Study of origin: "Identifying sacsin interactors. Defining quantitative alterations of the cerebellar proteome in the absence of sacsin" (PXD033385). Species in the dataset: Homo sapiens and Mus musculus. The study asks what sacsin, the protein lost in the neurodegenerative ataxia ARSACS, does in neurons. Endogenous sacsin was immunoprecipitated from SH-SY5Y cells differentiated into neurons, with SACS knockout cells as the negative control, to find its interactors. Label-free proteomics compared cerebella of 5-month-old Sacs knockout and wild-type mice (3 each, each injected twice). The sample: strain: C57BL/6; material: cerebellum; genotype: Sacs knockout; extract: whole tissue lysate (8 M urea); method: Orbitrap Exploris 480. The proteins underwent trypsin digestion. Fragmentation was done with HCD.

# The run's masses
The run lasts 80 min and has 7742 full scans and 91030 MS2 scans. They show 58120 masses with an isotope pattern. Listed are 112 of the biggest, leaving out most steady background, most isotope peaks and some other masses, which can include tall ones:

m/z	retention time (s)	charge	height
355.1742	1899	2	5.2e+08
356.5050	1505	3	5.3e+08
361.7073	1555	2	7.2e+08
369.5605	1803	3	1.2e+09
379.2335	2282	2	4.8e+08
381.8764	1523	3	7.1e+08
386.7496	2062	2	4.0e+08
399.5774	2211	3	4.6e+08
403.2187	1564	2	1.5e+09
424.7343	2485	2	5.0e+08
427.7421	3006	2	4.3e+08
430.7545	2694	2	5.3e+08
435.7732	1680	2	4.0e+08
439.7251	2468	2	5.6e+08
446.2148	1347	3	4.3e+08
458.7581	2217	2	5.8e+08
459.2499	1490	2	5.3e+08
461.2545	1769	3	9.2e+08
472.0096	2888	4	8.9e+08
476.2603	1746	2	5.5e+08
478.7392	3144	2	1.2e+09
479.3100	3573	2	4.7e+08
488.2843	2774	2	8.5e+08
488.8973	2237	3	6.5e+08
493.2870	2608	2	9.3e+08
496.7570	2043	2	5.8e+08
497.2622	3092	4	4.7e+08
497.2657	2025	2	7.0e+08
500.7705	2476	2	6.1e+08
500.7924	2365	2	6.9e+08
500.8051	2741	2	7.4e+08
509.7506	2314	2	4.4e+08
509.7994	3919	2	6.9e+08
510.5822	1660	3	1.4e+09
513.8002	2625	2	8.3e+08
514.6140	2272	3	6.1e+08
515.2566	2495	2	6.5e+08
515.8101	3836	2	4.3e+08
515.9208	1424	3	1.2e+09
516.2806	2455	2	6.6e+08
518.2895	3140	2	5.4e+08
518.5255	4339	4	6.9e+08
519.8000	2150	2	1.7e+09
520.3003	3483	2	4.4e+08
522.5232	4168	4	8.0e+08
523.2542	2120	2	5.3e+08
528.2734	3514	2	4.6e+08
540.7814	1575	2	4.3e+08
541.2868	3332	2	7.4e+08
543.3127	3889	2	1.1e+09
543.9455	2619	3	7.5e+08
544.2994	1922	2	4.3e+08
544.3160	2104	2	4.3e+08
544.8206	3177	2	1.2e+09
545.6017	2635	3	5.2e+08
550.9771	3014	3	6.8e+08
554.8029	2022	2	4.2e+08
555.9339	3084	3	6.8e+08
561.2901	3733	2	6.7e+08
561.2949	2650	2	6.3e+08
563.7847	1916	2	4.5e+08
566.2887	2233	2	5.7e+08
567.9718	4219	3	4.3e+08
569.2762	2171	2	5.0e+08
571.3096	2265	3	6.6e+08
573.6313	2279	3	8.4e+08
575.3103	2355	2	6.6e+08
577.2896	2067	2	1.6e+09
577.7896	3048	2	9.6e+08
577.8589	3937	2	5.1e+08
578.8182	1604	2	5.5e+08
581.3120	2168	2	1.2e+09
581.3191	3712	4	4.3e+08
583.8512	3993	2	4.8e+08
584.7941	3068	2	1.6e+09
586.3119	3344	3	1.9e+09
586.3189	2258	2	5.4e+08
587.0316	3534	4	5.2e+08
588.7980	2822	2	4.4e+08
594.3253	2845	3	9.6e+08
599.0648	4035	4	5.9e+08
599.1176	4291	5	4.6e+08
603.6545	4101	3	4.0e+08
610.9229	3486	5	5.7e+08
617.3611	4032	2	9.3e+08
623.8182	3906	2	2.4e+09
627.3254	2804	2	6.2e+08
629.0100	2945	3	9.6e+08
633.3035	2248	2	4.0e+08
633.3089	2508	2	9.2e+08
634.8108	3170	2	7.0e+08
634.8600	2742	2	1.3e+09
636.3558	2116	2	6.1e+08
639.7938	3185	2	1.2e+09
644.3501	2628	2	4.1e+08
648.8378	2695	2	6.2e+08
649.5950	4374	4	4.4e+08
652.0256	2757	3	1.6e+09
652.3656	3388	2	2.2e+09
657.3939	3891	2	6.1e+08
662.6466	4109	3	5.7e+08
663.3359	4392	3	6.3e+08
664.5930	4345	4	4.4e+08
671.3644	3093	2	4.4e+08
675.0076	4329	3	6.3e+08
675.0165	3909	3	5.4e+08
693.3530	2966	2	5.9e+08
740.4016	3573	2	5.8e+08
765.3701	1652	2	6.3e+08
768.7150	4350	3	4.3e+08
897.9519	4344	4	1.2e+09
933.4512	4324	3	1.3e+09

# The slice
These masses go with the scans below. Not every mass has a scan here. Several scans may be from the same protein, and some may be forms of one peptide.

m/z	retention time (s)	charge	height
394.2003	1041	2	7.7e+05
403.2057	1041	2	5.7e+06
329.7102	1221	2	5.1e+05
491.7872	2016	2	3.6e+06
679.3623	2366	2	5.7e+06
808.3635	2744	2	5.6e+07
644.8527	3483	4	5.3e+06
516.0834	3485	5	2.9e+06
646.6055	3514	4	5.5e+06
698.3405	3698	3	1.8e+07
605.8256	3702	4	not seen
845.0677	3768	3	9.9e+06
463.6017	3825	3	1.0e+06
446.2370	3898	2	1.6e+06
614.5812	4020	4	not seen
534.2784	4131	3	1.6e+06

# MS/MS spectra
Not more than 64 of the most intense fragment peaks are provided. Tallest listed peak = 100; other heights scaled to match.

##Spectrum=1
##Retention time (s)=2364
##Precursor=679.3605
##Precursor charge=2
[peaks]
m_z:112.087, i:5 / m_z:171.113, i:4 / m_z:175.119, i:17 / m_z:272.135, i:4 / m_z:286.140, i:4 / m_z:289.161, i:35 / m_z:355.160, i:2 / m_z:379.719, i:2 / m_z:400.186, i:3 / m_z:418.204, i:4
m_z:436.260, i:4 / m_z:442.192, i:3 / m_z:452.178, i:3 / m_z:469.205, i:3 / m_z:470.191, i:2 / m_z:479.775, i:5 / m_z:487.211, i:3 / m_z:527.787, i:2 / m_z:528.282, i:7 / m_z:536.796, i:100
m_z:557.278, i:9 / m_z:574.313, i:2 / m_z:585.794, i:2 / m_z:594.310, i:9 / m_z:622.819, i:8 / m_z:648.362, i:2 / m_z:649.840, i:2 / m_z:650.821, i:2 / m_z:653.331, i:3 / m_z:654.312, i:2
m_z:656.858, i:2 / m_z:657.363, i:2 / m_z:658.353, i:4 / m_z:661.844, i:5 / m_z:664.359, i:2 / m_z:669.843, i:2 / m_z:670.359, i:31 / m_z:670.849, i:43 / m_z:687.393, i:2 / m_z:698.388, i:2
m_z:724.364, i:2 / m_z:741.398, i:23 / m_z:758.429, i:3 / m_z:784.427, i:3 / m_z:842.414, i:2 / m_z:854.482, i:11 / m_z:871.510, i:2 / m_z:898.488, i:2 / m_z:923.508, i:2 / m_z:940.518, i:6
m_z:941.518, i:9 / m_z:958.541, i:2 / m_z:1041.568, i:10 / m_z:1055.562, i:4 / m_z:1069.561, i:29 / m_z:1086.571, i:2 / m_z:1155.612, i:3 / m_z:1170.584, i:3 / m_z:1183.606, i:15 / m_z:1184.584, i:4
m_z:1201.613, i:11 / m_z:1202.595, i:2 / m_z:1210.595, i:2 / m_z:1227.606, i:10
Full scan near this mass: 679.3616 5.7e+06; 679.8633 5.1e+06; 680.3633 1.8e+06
Top candidate: LGDNSLAIRENR (confidence 99%)
Protein: Aspartate aminotransferase, cytoplasmic (Got1, P05201)
Fragment matches: 112.087 [imm(R-NH3)], 171.113 [b2], 175.119 [y1], 272.135 [y2-NH3], 286.140 [b3], 289.161 [y2], 379.719 [y6++], 400.186 [b4], 418.204 [y3], 436.260 [y7++], 469.205 [b5-H2O], 470.191 [b5-NH3], 479.775 [y8++], 487.211 [b5], 527.787 [y9-H2O++], 528.282 [y9-NH3++], 536.796 [y9++], 557.278 [y4-NH3], 574.313 [y4], 585.794 [y10-NH3++], 594.310 [y10++], 622.819 [y11++], 653.331 [b7-H2O], 654.312 [b7-NH3], 670.359 [precursor-H2O++], 670.849 [precursor-NH3++], 687.393 [y5], 741.398 [y6-NH3], 758.429 [y6], 784.427 [b8], 854.482 [y7-NH3], 871.510 [y7], 940.518 [b9], 941.518 [y8-NH3], 958.541 [y8], 1041.568 [a10], 1055.562 [y9-NH3], 1069.561 [b10], 1155.612 [a11], 1170.584 [y10-NH3], 1183.606 [b11], 1227.606 [y11-NH3]

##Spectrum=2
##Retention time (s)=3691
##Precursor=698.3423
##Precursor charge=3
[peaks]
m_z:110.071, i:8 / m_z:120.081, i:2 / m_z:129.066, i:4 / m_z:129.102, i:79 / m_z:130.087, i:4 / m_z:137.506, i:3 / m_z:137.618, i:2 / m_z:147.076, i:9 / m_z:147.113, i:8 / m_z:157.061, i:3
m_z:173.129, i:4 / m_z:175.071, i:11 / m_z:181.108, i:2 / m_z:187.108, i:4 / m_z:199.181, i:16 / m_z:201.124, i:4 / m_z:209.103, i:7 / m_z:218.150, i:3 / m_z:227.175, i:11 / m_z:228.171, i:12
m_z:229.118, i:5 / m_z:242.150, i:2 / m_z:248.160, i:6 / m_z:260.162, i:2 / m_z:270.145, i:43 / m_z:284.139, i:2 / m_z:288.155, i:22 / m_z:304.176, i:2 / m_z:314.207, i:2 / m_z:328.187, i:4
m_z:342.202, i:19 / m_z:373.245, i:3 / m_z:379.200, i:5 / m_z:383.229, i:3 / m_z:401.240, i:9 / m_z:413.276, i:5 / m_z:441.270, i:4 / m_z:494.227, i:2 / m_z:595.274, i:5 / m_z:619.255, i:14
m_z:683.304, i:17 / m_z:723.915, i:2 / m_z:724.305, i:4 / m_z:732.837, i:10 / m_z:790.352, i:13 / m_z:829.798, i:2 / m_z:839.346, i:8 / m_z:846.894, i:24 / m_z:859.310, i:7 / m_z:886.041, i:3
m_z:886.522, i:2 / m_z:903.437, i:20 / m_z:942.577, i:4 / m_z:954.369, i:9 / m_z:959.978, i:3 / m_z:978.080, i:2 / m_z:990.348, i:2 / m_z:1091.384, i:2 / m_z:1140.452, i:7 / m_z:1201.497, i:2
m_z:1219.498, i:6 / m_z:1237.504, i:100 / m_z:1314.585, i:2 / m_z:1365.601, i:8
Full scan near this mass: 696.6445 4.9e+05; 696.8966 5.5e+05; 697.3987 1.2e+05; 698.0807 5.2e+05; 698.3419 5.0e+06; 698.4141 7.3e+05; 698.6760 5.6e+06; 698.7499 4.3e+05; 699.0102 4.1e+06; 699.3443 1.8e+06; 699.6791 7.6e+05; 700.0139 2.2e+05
Top candidate: SSILLDVKPWDDETDMTK (confidence 99%)
Protein: Elongation factor 1-beta (Eef1b, O70251)
Fragment matches: 129.102 [y1-H2O], 130.087 [y1-NH3], 147.076 [a2], 147.113 [y1], 157.061 [b2-H2O], 173.129 [int. SI-CO], 175.071 [b2], 199.181 [int. IL-CO], 201.124 [int. SI], 227.175 [int. IL], 228.171 [int. VK], 229.118 [int. LD], 248.160 [y2], 260.162 [a3], 270.145 [b3-H2O], 284.139 [int. PW], 288.155 [b3], 314.207 [int. SIL], 328.187 [int. LDV], 342.202 [int. LLD], 373.245 [a4], 379.200 [y3], 383.229 [b4-H2O], 401.240 [b4], 441.270 [int. LLDV], 494.227 [y4], 595.274 [y5], 619.255 [y10++], 683.304 [y11++], 732.837 [y12++], 790.352 [y13++], 839.346 [y7], 846.894 [y14++], 903.437 [y15++], 954.369 [y8], 959.978 [y16++], 1140.452 [y9], 1219.498 [y10-H2O], 1237.504 [y10], 1365.601 [y11]

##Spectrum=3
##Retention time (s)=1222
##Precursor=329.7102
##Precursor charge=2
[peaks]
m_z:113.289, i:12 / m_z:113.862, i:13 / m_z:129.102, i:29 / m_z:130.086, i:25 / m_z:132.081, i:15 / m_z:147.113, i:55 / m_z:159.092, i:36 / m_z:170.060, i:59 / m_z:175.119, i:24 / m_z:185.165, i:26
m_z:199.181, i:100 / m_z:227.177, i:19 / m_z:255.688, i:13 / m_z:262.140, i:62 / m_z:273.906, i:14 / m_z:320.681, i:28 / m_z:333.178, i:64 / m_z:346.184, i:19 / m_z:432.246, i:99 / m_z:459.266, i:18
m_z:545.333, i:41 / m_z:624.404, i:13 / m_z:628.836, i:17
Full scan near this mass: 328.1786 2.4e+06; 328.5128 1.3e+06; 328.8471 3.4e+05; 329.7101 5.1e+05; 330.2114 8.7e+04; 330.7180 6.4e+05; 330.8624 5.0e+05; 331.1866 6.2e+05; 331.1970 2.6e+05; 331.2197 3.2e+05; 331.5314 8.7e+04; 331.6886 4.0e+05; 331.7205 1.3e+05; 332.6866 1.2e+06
Top candidate: LLAAIAS (confidence 75%) or anything else (confidence 25%)
Protein: Calpain-2 catalytic subunit (Capn2, O08529) (or a close relative), if the peptide is right
Fragment matches: 199.181 [a2], 227.177 [b2], 432.246 [y5], 545.333 [y6]

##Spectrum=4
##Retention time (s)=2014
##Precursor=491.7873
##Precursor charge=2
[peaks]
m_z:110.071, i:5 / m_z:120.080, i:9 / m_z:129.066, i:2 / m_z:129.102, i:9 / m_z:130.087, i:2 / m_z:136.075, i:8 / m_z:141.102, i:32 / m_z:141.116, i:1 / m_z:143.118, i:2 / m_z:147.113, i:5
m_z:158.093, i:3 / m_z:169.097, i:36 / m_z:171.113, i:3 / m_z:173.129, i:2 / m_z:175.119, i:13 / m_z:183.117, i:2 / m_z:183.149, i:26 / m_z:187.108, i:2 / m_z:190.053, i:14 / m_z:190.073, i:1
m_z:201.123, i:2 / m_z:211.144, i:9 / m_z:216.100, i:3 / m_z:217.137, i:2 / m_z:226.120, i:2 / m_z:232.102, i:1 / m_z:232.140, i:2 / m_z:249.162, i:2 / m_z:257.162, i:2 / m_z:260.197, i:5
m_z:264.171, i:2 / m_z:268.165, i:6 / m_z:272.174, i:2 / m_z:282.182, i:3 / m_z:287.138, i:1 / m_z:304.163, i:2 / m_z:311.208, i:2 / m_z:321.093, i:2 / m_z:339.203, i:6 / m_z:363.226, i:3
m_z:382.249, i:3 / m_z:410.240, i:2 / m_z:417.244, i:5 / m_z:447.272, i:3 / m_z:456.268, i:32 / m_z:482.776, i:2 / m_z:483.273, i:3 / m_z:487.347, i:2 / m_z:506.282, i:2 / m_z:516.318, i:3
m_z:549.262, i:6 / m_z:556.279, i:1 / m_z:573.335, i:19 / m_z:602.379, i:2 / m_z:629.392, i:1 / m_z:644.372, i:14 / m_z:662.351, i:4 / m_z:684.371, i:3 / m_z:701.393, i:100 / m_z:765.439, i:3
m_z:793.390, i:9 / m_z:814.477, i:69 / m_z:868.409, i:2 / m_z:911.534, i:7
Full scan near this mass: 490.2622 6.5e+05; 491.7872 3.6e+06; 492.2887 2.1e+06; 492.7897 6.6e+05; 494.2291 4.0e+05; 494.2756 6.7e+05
Top candidate: APLGAGVIER (confidence 99%)
Protein: a variant or close relative of LysM and putative peptidoglycan-binding domain-containing protein 2 (Lysmd2, Q9D7V2)
Fragment matches: 129.066 [int. GA], 141.102 [a2], 143.118 [int. LG-CO], 158.093 [y1-NH3], 169.097 [b2], 171.113 [int. LG], 175.119 [y1], 183.149 [int. PL-CO], 211.144 [int. PL], 264.171 [b3-H2O], 268.165 [int. PLG], 282.182 [b3], 287.138 [y2-NH3], 304.163 [y2], 311.208 [a4], 339.203 [b4], 410.240 [b5], 417.244 [y3], 456.268 [y9++], 483.273 [precursor-NH3++], 516.318 [y4], 573.335 [y5], 644.372 [y6], 684.371 [y7-NH3], 701.393 [y7], 814.477 [y8], 911.534 [y9]

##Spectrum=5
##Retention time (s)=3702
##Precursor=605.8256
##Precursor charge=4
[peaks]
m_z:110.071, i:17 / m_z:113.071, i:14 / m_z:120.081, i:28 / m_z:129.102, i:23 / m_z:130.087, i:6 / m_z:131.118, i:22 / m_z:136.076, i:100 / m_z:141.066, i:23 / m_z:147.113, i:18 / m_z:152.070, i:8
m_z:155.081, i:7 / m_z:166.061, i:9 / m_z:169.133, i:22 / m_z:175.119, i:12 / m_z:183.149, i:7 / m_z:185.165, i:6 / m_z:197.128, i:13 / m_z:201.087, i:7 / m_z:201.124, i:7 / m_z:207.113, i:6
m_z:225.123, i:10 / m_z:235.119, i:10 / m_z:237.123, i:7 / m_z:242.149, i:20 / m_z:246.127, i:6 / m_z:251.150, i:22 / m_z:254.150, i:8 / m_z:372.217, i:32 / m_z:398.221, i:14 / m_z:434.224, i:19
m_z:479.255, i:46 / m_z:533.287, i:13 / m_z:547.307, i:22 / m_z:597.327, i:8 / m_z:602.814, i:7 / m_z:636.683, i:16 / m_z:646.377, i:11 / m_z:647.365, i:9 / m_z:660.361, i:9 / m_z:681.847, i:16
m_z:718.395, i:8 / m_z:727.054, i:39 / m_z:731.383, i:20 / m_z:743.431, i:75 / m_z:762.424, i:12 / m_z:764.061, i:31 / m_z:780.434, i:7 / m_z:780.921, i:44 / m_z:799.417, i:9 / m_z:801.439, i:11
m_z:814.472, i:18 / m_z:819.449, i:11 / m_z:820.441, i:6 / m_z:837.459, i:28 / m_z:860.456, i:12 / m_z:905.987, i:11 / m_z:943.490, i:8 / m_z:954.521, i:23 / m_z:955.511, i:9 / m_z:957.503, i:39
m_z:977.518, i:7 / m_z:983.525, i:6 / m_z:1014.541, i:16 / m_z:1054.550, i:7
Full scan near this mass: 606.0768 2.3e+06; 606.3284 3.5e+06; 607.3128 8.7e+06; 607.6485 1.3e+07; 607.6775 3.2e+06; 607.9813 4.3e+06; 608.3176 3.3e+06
Top candidate: LQAEAPHIVVGTPGRVFDMLNR (confidence 99%)
Protein: Eukaryotic initiation factor 4A-II (Eif4a2, P10630)
Fragment matches: 110.071 [imm(H)], 120.081 [imm(F)], 175.119 [y1], 225.123 [b2-NH3], 242.149 [b2], 533.287 [y4], 602.814 [y10++], 636.683 [y17+++], 660.361 [y18+++], 681.847 [y12++], 727.054 [y20+++], 731.383 [y13++], 780.921 [y14++], 837.459 [y15++], 860.456 [b8], 905.987 [y16++], 954.521 [y17++], 1054.550 [y19++]

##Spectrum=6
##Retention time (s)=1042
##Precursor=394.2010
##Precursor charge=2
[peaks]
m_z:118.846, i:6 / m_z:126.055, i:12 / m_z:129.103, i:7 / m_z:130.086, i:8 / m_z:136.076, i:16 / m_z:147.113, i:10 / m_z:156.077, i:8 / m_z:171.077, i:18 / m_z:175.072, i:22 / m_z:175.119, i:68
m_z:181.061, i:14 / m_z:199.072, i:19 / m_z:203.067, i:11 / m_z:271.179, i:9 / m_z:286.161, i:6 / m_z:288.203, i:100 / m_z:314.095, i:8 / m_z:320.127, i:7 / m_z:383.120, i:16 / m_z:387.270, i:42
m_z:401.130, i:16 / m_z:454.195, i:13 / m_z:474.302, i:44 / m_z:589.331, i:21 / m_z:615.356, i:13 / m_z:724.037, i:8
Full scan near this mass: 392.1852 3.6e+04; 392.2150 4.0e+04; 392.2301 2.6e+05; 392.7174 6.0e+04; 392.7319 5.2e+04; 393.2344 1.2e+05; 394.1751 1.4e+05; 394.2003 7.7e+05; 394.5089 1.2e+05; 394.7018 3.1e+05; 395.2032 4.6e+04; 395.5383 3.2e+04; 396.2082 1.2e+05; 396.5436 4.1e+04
Top candidate: [Glu->pyro-Glu]-ESDSVLR (confidence 75%) or anything else (confidence 25%)
Protein: Aspartate aminotransferase, cytoplasmic (Got1, P05201), if the peptide is right
Fragment matches: 171.077 [a2], 175.072 [int. SD-CO], 175.119 [y1], 181.061 [b2-H2O], 199.072 [b2], 203.067 [int. SD], 271.179 [y2-NH3], 286.161 [y5-H2O++], 288.203 [y2], 314.095 [b3], 383.120 [b4-H2O], 387.270 [y3], 401.130 [b4], 474.302 [y4], 589.331 [y5]

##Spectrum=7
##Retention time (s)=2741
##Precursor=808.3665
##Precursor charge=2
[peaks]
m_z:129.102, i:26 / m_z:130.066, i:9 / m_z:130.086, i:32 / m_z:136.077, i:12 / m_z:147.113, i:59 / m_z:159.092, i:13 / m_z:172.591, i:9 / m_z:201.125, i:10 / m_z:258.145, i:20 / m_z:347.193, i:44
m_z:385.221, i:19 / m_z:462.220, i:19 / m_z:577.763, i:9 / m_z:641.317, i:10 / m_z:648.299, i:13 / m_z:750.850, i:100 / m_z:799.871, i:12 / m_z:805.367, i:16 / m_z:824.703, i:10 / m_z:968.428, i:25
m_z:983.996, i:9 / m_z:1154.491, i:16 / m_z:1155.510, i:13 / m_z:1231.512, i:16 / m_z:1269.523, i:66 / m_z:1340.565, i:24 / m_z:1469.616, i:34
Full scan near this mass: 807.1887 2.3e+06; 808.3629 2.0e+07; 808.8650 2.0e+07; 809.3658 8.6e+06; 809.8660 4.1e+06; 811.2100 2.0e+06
Top candidate: DIRPYC[Carbamidomethyl]YWDAEK (confidence 99%)
Protein: Aspartate aminotransferase, cytoplasmic (Got1, P05201)
Fragment matches: 129.102 [y1-H2O], 130.086 [y1-NH3], 136.077 [imm(Y)], 147.113 [y1], 159.092 [imm(W)], 201.125 [a2], 258.145 [y2-H2O], 347.193 [y3], 385.221 [b3], 462.220 [y4], 577.763 [b8++], 648.299 [y5], 750.850 [y11++], 805.367 [b6], 968.428 [b7], 1154.491 [b8], 1231.512 [y9], 1269.523 [b9], 1340.565 [b10], 1469.616 [b11]

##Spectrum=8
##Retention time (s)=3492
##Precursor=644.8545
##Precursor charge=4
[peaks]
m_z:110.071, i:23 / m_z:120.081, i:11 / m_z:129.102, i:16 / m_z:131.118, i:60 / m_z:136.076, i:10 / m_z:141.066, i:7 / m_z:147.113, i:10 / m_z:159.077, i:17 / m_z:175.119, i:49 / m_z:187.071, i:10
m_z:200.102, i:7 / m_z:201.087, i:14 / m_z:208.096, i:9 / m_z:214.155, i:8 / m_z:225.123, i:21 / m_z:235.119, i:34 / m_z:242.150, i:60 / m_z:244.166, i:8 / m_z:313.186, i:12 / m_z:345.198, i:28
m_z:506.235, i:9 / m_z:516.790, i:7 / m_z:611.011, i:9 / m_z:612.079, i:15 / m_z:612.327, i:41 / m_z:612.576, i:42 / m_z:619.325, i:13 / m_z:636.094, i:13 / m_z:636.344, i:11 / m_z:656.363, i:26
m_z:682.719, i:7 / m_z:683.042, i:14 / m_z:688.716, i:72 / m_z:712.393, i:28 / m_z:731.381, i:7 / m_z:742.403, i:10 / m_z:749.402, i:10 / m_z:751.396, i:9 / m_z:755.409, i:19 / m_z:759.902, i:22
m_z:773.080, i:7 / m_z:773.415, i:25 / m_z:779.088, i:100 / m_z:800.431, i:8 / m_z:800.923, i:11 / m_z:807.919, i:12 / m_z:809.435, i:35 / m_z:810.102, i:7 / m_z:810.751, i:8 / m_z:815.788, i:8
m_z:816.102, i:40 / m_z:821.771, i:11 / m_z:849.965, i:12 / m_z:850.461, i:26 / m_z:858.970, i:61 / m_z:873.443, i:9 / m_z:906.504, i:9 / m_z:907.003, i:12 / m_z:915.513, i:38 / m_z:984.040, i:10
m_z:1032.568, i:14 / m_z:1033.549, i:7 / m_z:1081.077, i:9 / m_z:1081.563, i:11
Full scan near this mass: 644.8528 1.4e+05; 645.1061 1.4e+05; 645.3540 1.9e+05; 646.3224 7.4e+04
Compared with scan 5, this peptide measures about 156.12 Da heavier. Shared peaks include that scan's b2 and y1. Shifted by that mass, divided by the ion's charge: scan 5's y12++ to 759.902 (y13++ here), y13++ to 809.435 (y14++ here), y14++ to 858.970 (y15++ here), y15++ to 915.513 (y16++ here), y16++ to 984.040 (y17++ here).
Top candidate: LQAEAPHIVVGTPGRVFDMLNRR (confidence 99%)
Protein: Eukaryotic initiation factor 4A-II (Eif4a2, P10630)
Fragment matches: 110.071 [imm(H)], 120.081 [imm(F)], 141.066 [int. GT-H2O], 159.077 [int. GT], 175.119 [y1], 200.102 [int. QA], 201.087 [int. AE], 214.155 [a2], 225.123 [b2-NH3], 235.119 [int. PH], 242.150 [b2], 313.186 [b3], 345.198 [y5++], 656.363 [y17+++], 688.716 [y18+++], 712.393 [y19+++], 749.402 [b21+++], 755.409 [y20+++], 759.902 [y13++], 779.088 [y21+++], 800.431 [y14-H2O++], 800.923 [y14-NH3++], 809.435 [y14++], 821.771 [y22+++], 849.965 [y15-H2O++], 850.461 [y15-NH3++], 858.970 [y15++], 906.504 [y16-H2O++], 907.003 [y16-NH3++], 915.513 [y16++], 984.040 [y17++], 1032.568 [y18++]

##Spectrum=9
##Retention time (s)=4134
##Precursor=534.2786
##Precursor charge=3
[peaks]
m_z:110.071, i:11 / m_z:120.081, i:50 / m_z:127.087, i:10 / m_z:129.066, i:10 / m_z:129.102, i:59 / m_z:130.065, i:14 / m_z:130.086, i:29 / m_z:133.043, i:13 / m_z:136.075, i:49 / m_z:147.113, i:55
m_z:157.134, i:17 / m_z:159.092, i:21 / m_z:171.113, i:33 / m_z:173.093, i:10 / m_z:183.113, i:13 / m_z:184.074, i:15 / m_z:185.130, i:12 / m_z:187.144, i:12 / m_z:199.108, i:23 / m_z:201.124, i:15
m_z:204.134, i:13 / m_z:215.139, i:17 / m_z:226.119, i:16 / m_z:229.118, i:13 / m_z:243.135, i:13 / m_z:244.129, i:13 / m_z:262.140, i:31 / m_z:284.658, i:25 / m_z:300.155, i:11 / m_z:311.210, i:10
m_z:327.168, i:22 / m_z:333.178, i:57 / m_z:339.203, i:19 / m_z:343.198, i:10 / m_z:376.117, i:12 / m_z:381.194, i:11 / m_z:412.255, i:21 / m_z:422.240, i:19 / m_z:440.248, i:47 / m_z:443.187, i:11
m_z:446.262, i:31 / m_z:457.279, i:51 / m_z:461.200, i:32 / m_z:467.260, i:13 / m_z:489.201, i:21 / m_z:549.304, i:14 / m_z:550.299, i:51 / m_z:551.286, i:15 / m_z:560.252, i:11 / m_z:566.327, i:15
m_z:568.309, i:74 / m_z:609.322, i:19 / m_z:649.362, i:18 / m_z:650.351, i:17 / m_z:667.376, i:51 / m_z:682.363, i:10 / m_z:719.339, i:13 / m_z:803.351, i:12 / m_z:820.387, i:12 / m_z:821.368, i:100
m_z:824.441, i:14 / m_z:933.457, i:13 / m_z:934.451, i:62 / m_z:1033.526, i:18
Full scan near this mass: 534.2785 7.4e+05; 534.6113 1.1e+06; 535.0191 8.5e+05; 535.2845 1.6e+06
Top candidate: TPAGLQVLN[Ammonia-loss]DYLADK (confidence 75%) or anything else (confidence 25%)
Protein: Elongation factor 1-beta (Eef1b, O70251), if the peptide is right
Fragment matches: 129.066 [int. AG], 129.102 [y1-H2O], 130.086 [y1-NH3], 136.075 [imm(Y)], 147.113 [y1], 157.134 [int. LA-CO], 171.113 [a2], 185.130 [int. LA], 199.108 [b2], 226.119 [int. PAG], 244.129 [y2-H2O], 262.140 [y2], 300.155 [int. LAD], 327.168 [b4], 333.178 [y3], 339.203 [int. PAGL], 376.117 [int. N[Ammonia-loss]DY], 412.255 [a5], 422.240 [b5-H2O], 440.248 [b5], 446.262 [y4], 467.260 [int. PAGLQ], 489.201 [int. LN[Ammonia-loss]DY], 550.299 [b6-H2O], 551.286 [b6-NH3], 566.327 [int. PAGLQV], 568.309 [b6], 609.322 [y5], 649.362 [b7-H2O], 650.351 [b7-NH3], 667.376 [b7], 803.351 [y7-H2O], 821.368 [y7], 934.451 [y8], 1033.526 [y9]

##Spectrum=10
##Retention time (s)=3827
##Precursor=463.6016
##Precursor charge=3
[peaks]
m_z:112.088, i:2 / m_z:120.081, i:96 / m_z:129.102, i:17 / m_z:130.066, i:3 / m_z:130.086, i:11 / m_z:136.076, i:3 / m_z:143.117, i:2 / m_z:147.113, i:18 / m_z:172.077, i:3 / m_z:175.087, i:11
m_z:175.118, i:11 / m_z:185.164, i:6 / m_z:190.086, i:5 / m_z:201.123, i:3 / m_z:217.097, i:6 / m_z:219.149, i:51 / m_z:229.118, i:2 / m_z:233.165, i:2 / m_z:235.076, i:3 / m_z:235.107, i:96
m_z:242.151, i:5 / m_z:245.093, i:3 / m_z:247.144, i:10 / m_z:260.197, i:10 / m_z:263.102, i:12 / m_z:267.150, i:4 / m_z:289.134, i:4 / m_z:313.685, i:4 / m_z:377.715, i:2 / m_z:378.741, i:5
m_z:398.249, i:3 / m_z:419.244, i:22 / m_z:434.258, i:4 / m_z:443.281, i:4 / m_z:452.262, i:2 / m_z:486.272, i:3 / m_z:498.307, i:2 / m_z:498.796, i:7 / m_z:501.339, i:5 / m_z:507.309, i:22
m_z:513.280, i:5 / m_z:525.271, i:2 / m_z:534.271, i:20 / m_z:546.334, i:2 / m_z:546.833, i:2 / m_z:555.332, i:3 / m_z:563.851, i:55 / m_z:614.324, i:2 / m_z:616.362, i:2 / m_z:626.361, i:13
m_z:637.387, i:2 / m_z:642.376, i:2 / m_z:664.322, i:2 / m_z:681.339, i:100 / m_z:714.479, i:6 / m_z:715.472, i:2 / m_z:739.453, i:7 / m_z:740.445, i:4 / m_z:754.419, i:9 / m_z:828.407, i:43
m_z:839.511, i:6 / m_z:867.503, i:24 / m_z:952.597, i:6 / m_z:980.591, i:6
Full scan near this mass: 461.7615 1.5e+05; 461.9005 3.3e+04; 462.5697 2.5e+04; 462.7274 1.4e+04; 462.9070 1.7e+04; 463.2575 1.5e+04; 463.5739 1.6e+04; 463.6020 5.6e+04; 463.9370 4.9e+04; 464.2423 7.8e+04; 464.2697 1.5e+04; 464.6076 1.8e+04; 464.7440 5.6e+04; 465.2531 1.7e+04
Top candidate: DFLQRLDLQIK (confidence 99%)
Protein: LysM and putative peptidoglycan-binding domain-containing protein 2 (Lysmd2, Q9D7V2)
Fragment matches: 112.088 [imm(R-NH3)], 120.081 [imm(F)], 129.102 [y1-H2O], 130.086 [y1-NH3], 147.113 [y1], 201.123 [int. LD-CO], 229.118 [int. LD], 235.107 [a2], 242.151 [int. LQ], 245.093 [b2-H2O], 260.197 [y2], 263.102 [b2], 398.249 [int. LQR], 443.281 [y7++], 498.307 [y8-H2O++], 498.796 [y8-NH3++], 501.339 [y4], 507.309 [y8++], 513.280 [int. QRLD], 555.332 [y9-NH3++], 563.851 [y9++], 616.362 [y5], 637.387 [y10++]
Probably co-isolated: VFFDLMR (2+), giving 175.118 [y1], 247.144 [b2], 419.244 [y3], 534.271 [y4], 681.339 [y5], 828.407 [y6]

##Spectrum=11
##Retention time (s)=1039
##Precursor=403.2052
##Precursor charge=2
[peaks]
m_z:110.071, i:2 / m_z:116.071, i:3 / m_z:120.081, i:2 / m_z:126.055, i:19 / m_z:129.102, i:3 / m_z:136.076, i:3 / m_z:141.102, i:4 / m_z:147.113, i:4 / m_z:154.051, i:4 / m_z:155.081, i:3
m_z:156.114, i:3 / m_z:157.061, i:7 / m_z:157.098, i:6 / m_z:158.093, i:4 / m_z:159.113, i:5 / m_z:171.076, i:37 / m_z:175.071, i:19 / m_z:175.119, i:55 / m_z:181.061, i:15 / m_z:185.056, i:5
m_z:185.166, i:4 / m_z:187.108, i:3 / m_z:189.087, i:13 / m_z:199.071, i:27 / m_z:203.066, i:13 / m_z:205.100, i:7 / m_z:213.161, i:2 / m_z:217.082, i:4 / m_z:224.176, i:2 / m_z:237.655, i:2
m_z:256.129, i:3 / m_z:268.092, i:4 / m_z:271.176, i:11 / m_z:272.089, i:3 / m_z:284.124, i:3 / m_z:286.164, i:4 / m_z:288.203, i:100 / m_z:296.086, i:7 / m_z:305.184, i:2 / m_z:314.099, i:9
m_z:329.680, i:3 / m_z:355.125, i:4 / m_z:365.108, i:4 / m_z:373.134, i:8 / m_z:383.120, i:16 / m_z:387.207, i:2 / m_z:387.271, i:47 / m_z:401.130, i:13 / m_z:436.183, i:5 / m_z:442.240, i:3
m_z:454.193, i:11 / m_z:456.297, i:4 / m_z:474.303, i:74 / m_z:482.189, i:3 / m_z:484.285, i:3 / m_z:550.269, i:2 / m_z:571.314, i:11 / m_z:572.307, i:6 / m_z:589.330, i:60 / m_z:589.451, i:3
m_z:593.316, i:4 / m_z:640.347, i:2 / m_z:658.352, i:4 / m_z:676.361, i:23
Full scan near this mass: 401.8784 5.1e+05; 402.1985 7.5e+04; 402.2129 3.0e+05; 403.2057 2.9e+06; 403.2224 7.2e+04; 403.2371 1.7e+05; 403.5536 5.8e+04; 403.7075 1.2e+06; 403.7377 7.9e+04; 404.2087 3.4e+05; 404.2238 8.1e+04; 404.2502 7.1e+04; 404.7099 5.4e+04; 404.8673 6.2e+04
Top candidate: ESDSVLR (confidence 99%)
Protein: Aspartate aminotransferase, cytoplasmic (Got1, P05201)
Fragment matches: 158.093 [y1-NH3], 159.113 [int. SV-CO], 175.071 [int. SD-CO], 175.119 [y1], 185.056 [int. SD-H2O], 185.166 [int. VL-CO], 187.108 [int. SV], 189.087 [a2], 199.071 [b2-H2O], 203.066 [int. SD], 213.161 [int. VL], 217.082 [b2], 237.655 [y4++], 271.176 [y2-NH3], 286.164 [y5-H2O++], 288.203 [y2], 314.099 [b3-H2O], 329.680 [y6-H2O++], 387.271 [y3], 401.130 [b4-H2O], 456.297 [y4-H2O], 474.303 [y4], 571.314 [y5-H2O], 572.307 [y5-NH3], 589.330 [y5], 658.352 [y6-H2O], 676.361 [y6]

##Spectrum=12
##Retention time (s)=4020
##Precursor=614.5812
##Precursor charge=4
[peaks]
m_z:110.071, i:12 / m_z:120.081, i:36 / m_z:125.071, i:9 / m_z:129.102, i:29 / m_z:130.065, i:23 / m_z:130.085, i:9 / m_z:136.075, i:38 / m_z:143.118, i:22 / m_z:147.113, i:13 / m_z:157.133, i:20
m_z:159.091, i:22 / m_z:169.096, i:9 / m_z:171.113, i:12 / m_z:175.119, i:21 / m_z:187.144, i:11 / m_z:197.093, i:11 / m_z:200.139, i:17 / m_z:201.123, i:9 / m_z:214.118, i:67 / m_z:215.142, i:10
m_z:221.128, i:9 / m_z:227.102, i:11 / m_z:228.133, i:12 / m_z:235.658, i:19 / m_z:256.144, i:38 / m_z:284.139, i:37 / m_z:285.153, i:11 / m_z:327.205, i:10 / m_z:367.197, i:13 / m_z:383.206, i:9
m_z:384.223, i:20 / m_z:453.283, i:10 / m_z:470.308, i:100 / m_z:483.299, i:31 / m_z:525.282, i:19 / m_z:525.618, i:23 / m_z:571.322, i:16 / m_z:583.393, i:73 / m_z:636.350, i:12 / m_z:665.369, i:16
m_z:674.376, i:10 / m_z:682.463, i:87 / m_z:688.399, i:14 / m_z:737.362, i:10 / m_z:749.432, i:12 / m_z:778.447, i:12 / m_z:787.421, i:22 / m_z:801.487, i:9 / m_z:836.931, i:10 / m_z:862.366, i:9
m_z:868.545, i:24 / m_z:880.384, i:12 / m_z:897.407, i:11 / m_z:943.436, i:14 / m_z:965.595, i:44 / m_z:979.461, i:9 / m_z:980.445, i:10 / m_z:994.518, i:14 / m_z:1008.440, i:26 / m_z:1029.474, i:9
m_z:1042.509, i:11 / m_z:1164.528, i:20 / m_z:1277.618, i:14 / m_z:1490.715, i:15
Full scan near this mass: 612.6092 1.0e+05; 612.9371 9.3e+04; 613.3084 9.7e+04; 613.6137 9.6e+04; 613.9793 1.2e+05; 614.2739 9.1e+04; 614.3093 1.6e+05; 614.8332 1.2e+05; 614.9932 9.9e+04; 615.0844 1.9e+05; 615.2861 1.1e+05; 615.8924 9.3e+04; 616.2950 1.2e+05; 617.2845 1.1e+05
Top candidate: VNLGVGAYRTDESQPWVLPVVR (confidence 90%)
Protein: Aspartate aminotransferase, cytoplasmic (Got1, P05201)
Fragment matches: 136.075 [imm(Y)], 143.118 [int. LG-CO], 159.091 [imm(W)], 171.113 [int. LG], 175.119 [y1], 197.093 [b2-NH3], 200.139 [int. NL-CO], 214.118 [b2], 228.133 [int. NL], 235.658 [y4++], 256.144 [int. PW-CO], 284.139 [int. PW], 327.205 [b3], 367.197 [b4-NH3], 383.206 [int. PWV], 384.223 [b4], 453.283 [y4-NH3], 470.308 [y4], 583.393 [y5], 682.463 [y6], 868.545 [y7], 965.595 [y8], 1490.715 [b14]

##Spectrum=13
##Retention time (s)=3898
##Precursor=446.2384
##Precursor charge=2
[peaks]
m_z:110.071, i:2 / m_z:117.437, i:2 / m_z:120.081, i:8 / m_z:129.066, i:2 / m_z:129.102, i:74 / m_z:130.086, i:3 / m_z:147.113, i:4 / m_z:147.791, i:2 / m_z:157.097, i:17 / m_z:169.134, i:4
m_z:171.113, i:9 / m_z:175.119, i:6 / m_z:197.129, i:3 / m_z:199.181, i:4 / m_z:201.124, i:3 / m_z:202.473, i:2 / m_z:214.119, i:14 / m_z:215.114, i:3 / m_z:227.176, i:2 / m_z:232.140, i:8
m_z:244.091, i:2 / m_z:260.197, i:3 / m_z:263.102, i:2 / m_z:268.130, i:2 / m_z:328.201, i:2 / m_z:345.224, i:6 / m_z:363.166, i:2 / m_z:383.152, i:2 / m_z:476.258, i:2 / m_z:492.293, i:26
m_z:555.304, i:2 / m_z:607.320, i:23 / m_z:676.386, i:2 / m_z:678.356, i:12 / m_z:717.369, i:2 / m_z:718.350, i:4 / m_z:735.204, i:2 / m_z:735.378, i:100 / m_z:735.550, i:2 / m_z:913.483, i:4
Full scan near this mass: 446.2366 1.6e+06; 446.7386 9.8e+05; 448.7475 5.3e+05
Top candidate: [Carbamyl]-IGADFLGR (confidence 85%) or [Carbamyl]-LGADFIGR (confidence 5%)
Protein: Aspartate aminotransferase, cytoplasmic (Got1, P05201) (or a close relative)
Fragment matches (top candidate): 120.081 [imm(F)], 129.066 [int. GA], 129.102 [a1], 157.097 [b1], 171.113 [int. LG], 175.119 [y1], 214.119 [b2], 215.114 [y2-NH3], 232.140 [y2], 244.091 [int. GAD], 263.102 [int. DF], 328.201 [y3-NH3], 345.224 [y3], 492.293 [y4], 607.320 [y5], 678.356 [y6], 718.350 [y7-NH3], 735.378 [y7]

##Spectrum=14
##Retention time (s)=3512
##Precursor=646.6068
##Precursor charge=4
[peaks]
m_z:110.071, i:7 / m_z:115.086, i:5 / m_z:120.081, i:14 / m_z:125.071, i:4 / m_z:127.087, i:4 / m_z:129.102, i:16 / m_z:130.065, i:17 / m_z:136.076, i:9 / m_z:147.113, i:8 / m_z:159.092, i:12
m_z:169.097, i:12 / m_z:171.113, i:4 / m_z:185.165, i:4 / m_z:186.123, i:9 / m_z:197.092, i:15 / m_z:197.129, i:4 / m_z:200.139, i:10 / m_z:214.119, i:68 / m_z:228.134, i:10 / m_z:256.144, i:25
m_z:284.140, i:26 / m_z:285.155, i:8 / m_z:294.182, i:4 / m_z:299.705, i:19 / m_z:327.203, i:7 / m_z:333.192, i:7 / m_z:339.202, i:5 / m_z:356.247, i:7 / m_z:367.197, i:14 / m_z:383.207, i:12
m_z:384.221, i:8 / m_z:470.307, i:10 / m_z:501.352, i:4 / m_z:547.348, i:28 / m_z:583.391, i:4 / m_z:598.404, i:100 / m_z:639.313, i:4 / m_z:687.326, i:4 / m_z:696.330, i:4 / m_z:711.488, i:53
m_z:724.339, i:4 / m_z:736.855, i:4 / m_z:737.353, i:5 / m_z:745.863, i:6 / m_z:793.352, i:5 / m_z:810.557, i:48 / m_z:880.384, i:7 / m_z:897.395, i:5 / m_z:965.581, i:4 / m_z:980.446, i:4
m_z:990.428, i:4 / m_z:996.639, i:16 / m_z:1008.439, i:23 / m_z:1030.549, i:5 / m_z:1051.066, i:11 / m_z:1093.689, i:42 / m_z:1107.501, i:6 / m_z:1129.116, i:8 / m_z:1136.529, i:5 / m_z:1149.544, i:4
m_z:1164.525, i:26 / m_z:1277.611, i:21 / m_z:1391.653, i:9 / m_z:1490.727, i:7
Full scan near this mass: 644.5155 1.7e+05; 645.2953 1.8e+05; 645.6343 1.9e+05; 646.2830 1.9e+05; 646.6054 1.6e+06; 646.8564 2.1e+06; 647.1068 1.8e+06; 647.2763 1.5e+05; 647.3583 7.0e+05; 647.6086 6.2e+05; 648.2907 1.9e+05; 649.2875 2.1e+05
Relative to scan 12, the neutral mass is about 128.10 Da heavier. The peaks in common include scan 12's b2, b3, b4 and b14. Moved by the same mass, divided by the ion's charge: scan 12's y4 to 598.404 (y5 here), y4++ to 299.705 (y5++ here), y5 to 711.488 (y6 here), y6 to 810.557 (y7 here), y7 to 996.639 (y8 here).
Top candidate: VNLGVGAYRTDESQPWVLPVVRK (confidence 99%)
Protein: Aspartate aminotransferase, cytoplasmic (Got1, P05201)
Fragment matches: 129.102 [y1-H2O], 136.076 [imm(Y)], 147.113 [y1], 159.092 [imm(W)], 171.113 [int. LG], 186.123 [a2], 197.092 [b2-NH3], 197.129 [int. PV], 200.139 [y5+++], 214.119 [b2], 228.134 [int. NL], 256.144 [int. PW-CO], 284.140 [int. PW], 285.155 [int. NLG], 299.705 [y5++], 327.203 [b3], 356.247 [y6++], 367.197 [b4-NH3], 383.207 [int. PWV], 384.221 [b4], 501.352 [y4], 547.348 [y9++], 598.404 [y5], 711.488 [y6], 736.855 [b14-H2O++], 737.353 [b14-NH3++], 745.863 [b14++], 810.557 [y7], 996.639 [y8], 1051.066 [y18++], 1093.689 [y9], 1129.116 [y20++], 1490.727 [b14]

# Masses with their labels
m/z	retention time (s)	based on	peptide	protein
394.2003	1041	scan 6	[Glu->pyro-Glu]-ESDSVLR (uncertain)	Got1, if the peptide is right
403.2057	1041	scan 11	ESDSVLR	Got1
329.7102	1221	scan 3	LLAAIAS (uncertain)	Capn2 (or a close relative), if the peptide is right
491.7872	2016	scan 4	APLGAGVIER	a variant or close relative of Lysmd2
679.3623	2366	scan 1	LGDNSLAIRENR	Got1
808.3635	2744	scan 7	DIRPYC[Carbamidomethyl]YWDAEK	Got1
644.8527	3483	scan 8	LQAEAPHIVVGTPGRVFDMLNRR	Eif4a2
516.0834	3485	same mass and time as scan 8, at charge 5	LQAEAPHIVVGTPGRVFDMLNRR	Eif4a2
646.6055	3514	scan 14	VNLGVGAYRTDESQPWVLPVVRK	Got1
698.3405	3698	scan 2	SSILLDVKPWDDETDMTK	Eef1b
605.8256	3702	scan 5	LQAEAPHIVVGTPGRVFDMLNR	Eif4a2
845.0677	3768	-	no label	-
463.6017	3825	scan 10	DFLQRLDLQIK	Lysmd2
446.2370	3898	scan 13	[Carbamyl]-IGADFLGR	Got1 (or a close relative)
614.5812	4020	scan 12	VNLGVGAYRTDESQPWVLPVVR	Got1
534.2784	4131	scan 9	TPAGLQVLN[Ammonia-loss]DYLADK (uncertain)	Eef1b, if the peptide is right

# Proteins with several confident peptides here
- Scans 1, 7, 11, 12, 13 and 14: 6 peptides of Aspartate aminotransferase, cytoplasmic (Got1, P05201). These scans cover residues 34-56, 89-100, 115-122, 155-166 and 277-283 of its 413 residues. 1 of the peptides could also come from a close relative. Scan 6 may belong here too.
- Scans 4 and 10: 2 peptides of LysM and putative peptidoglycan-binding domain-containing protein 2 (Lysmd2, Q9D7V2) or of its close relatives.
- Scans 5 and 8: 2 peptides of Eukaryotic initiation factor 4A-II (Eif4a2, P10630). These scans cover residues 148-170 of its 407 residues.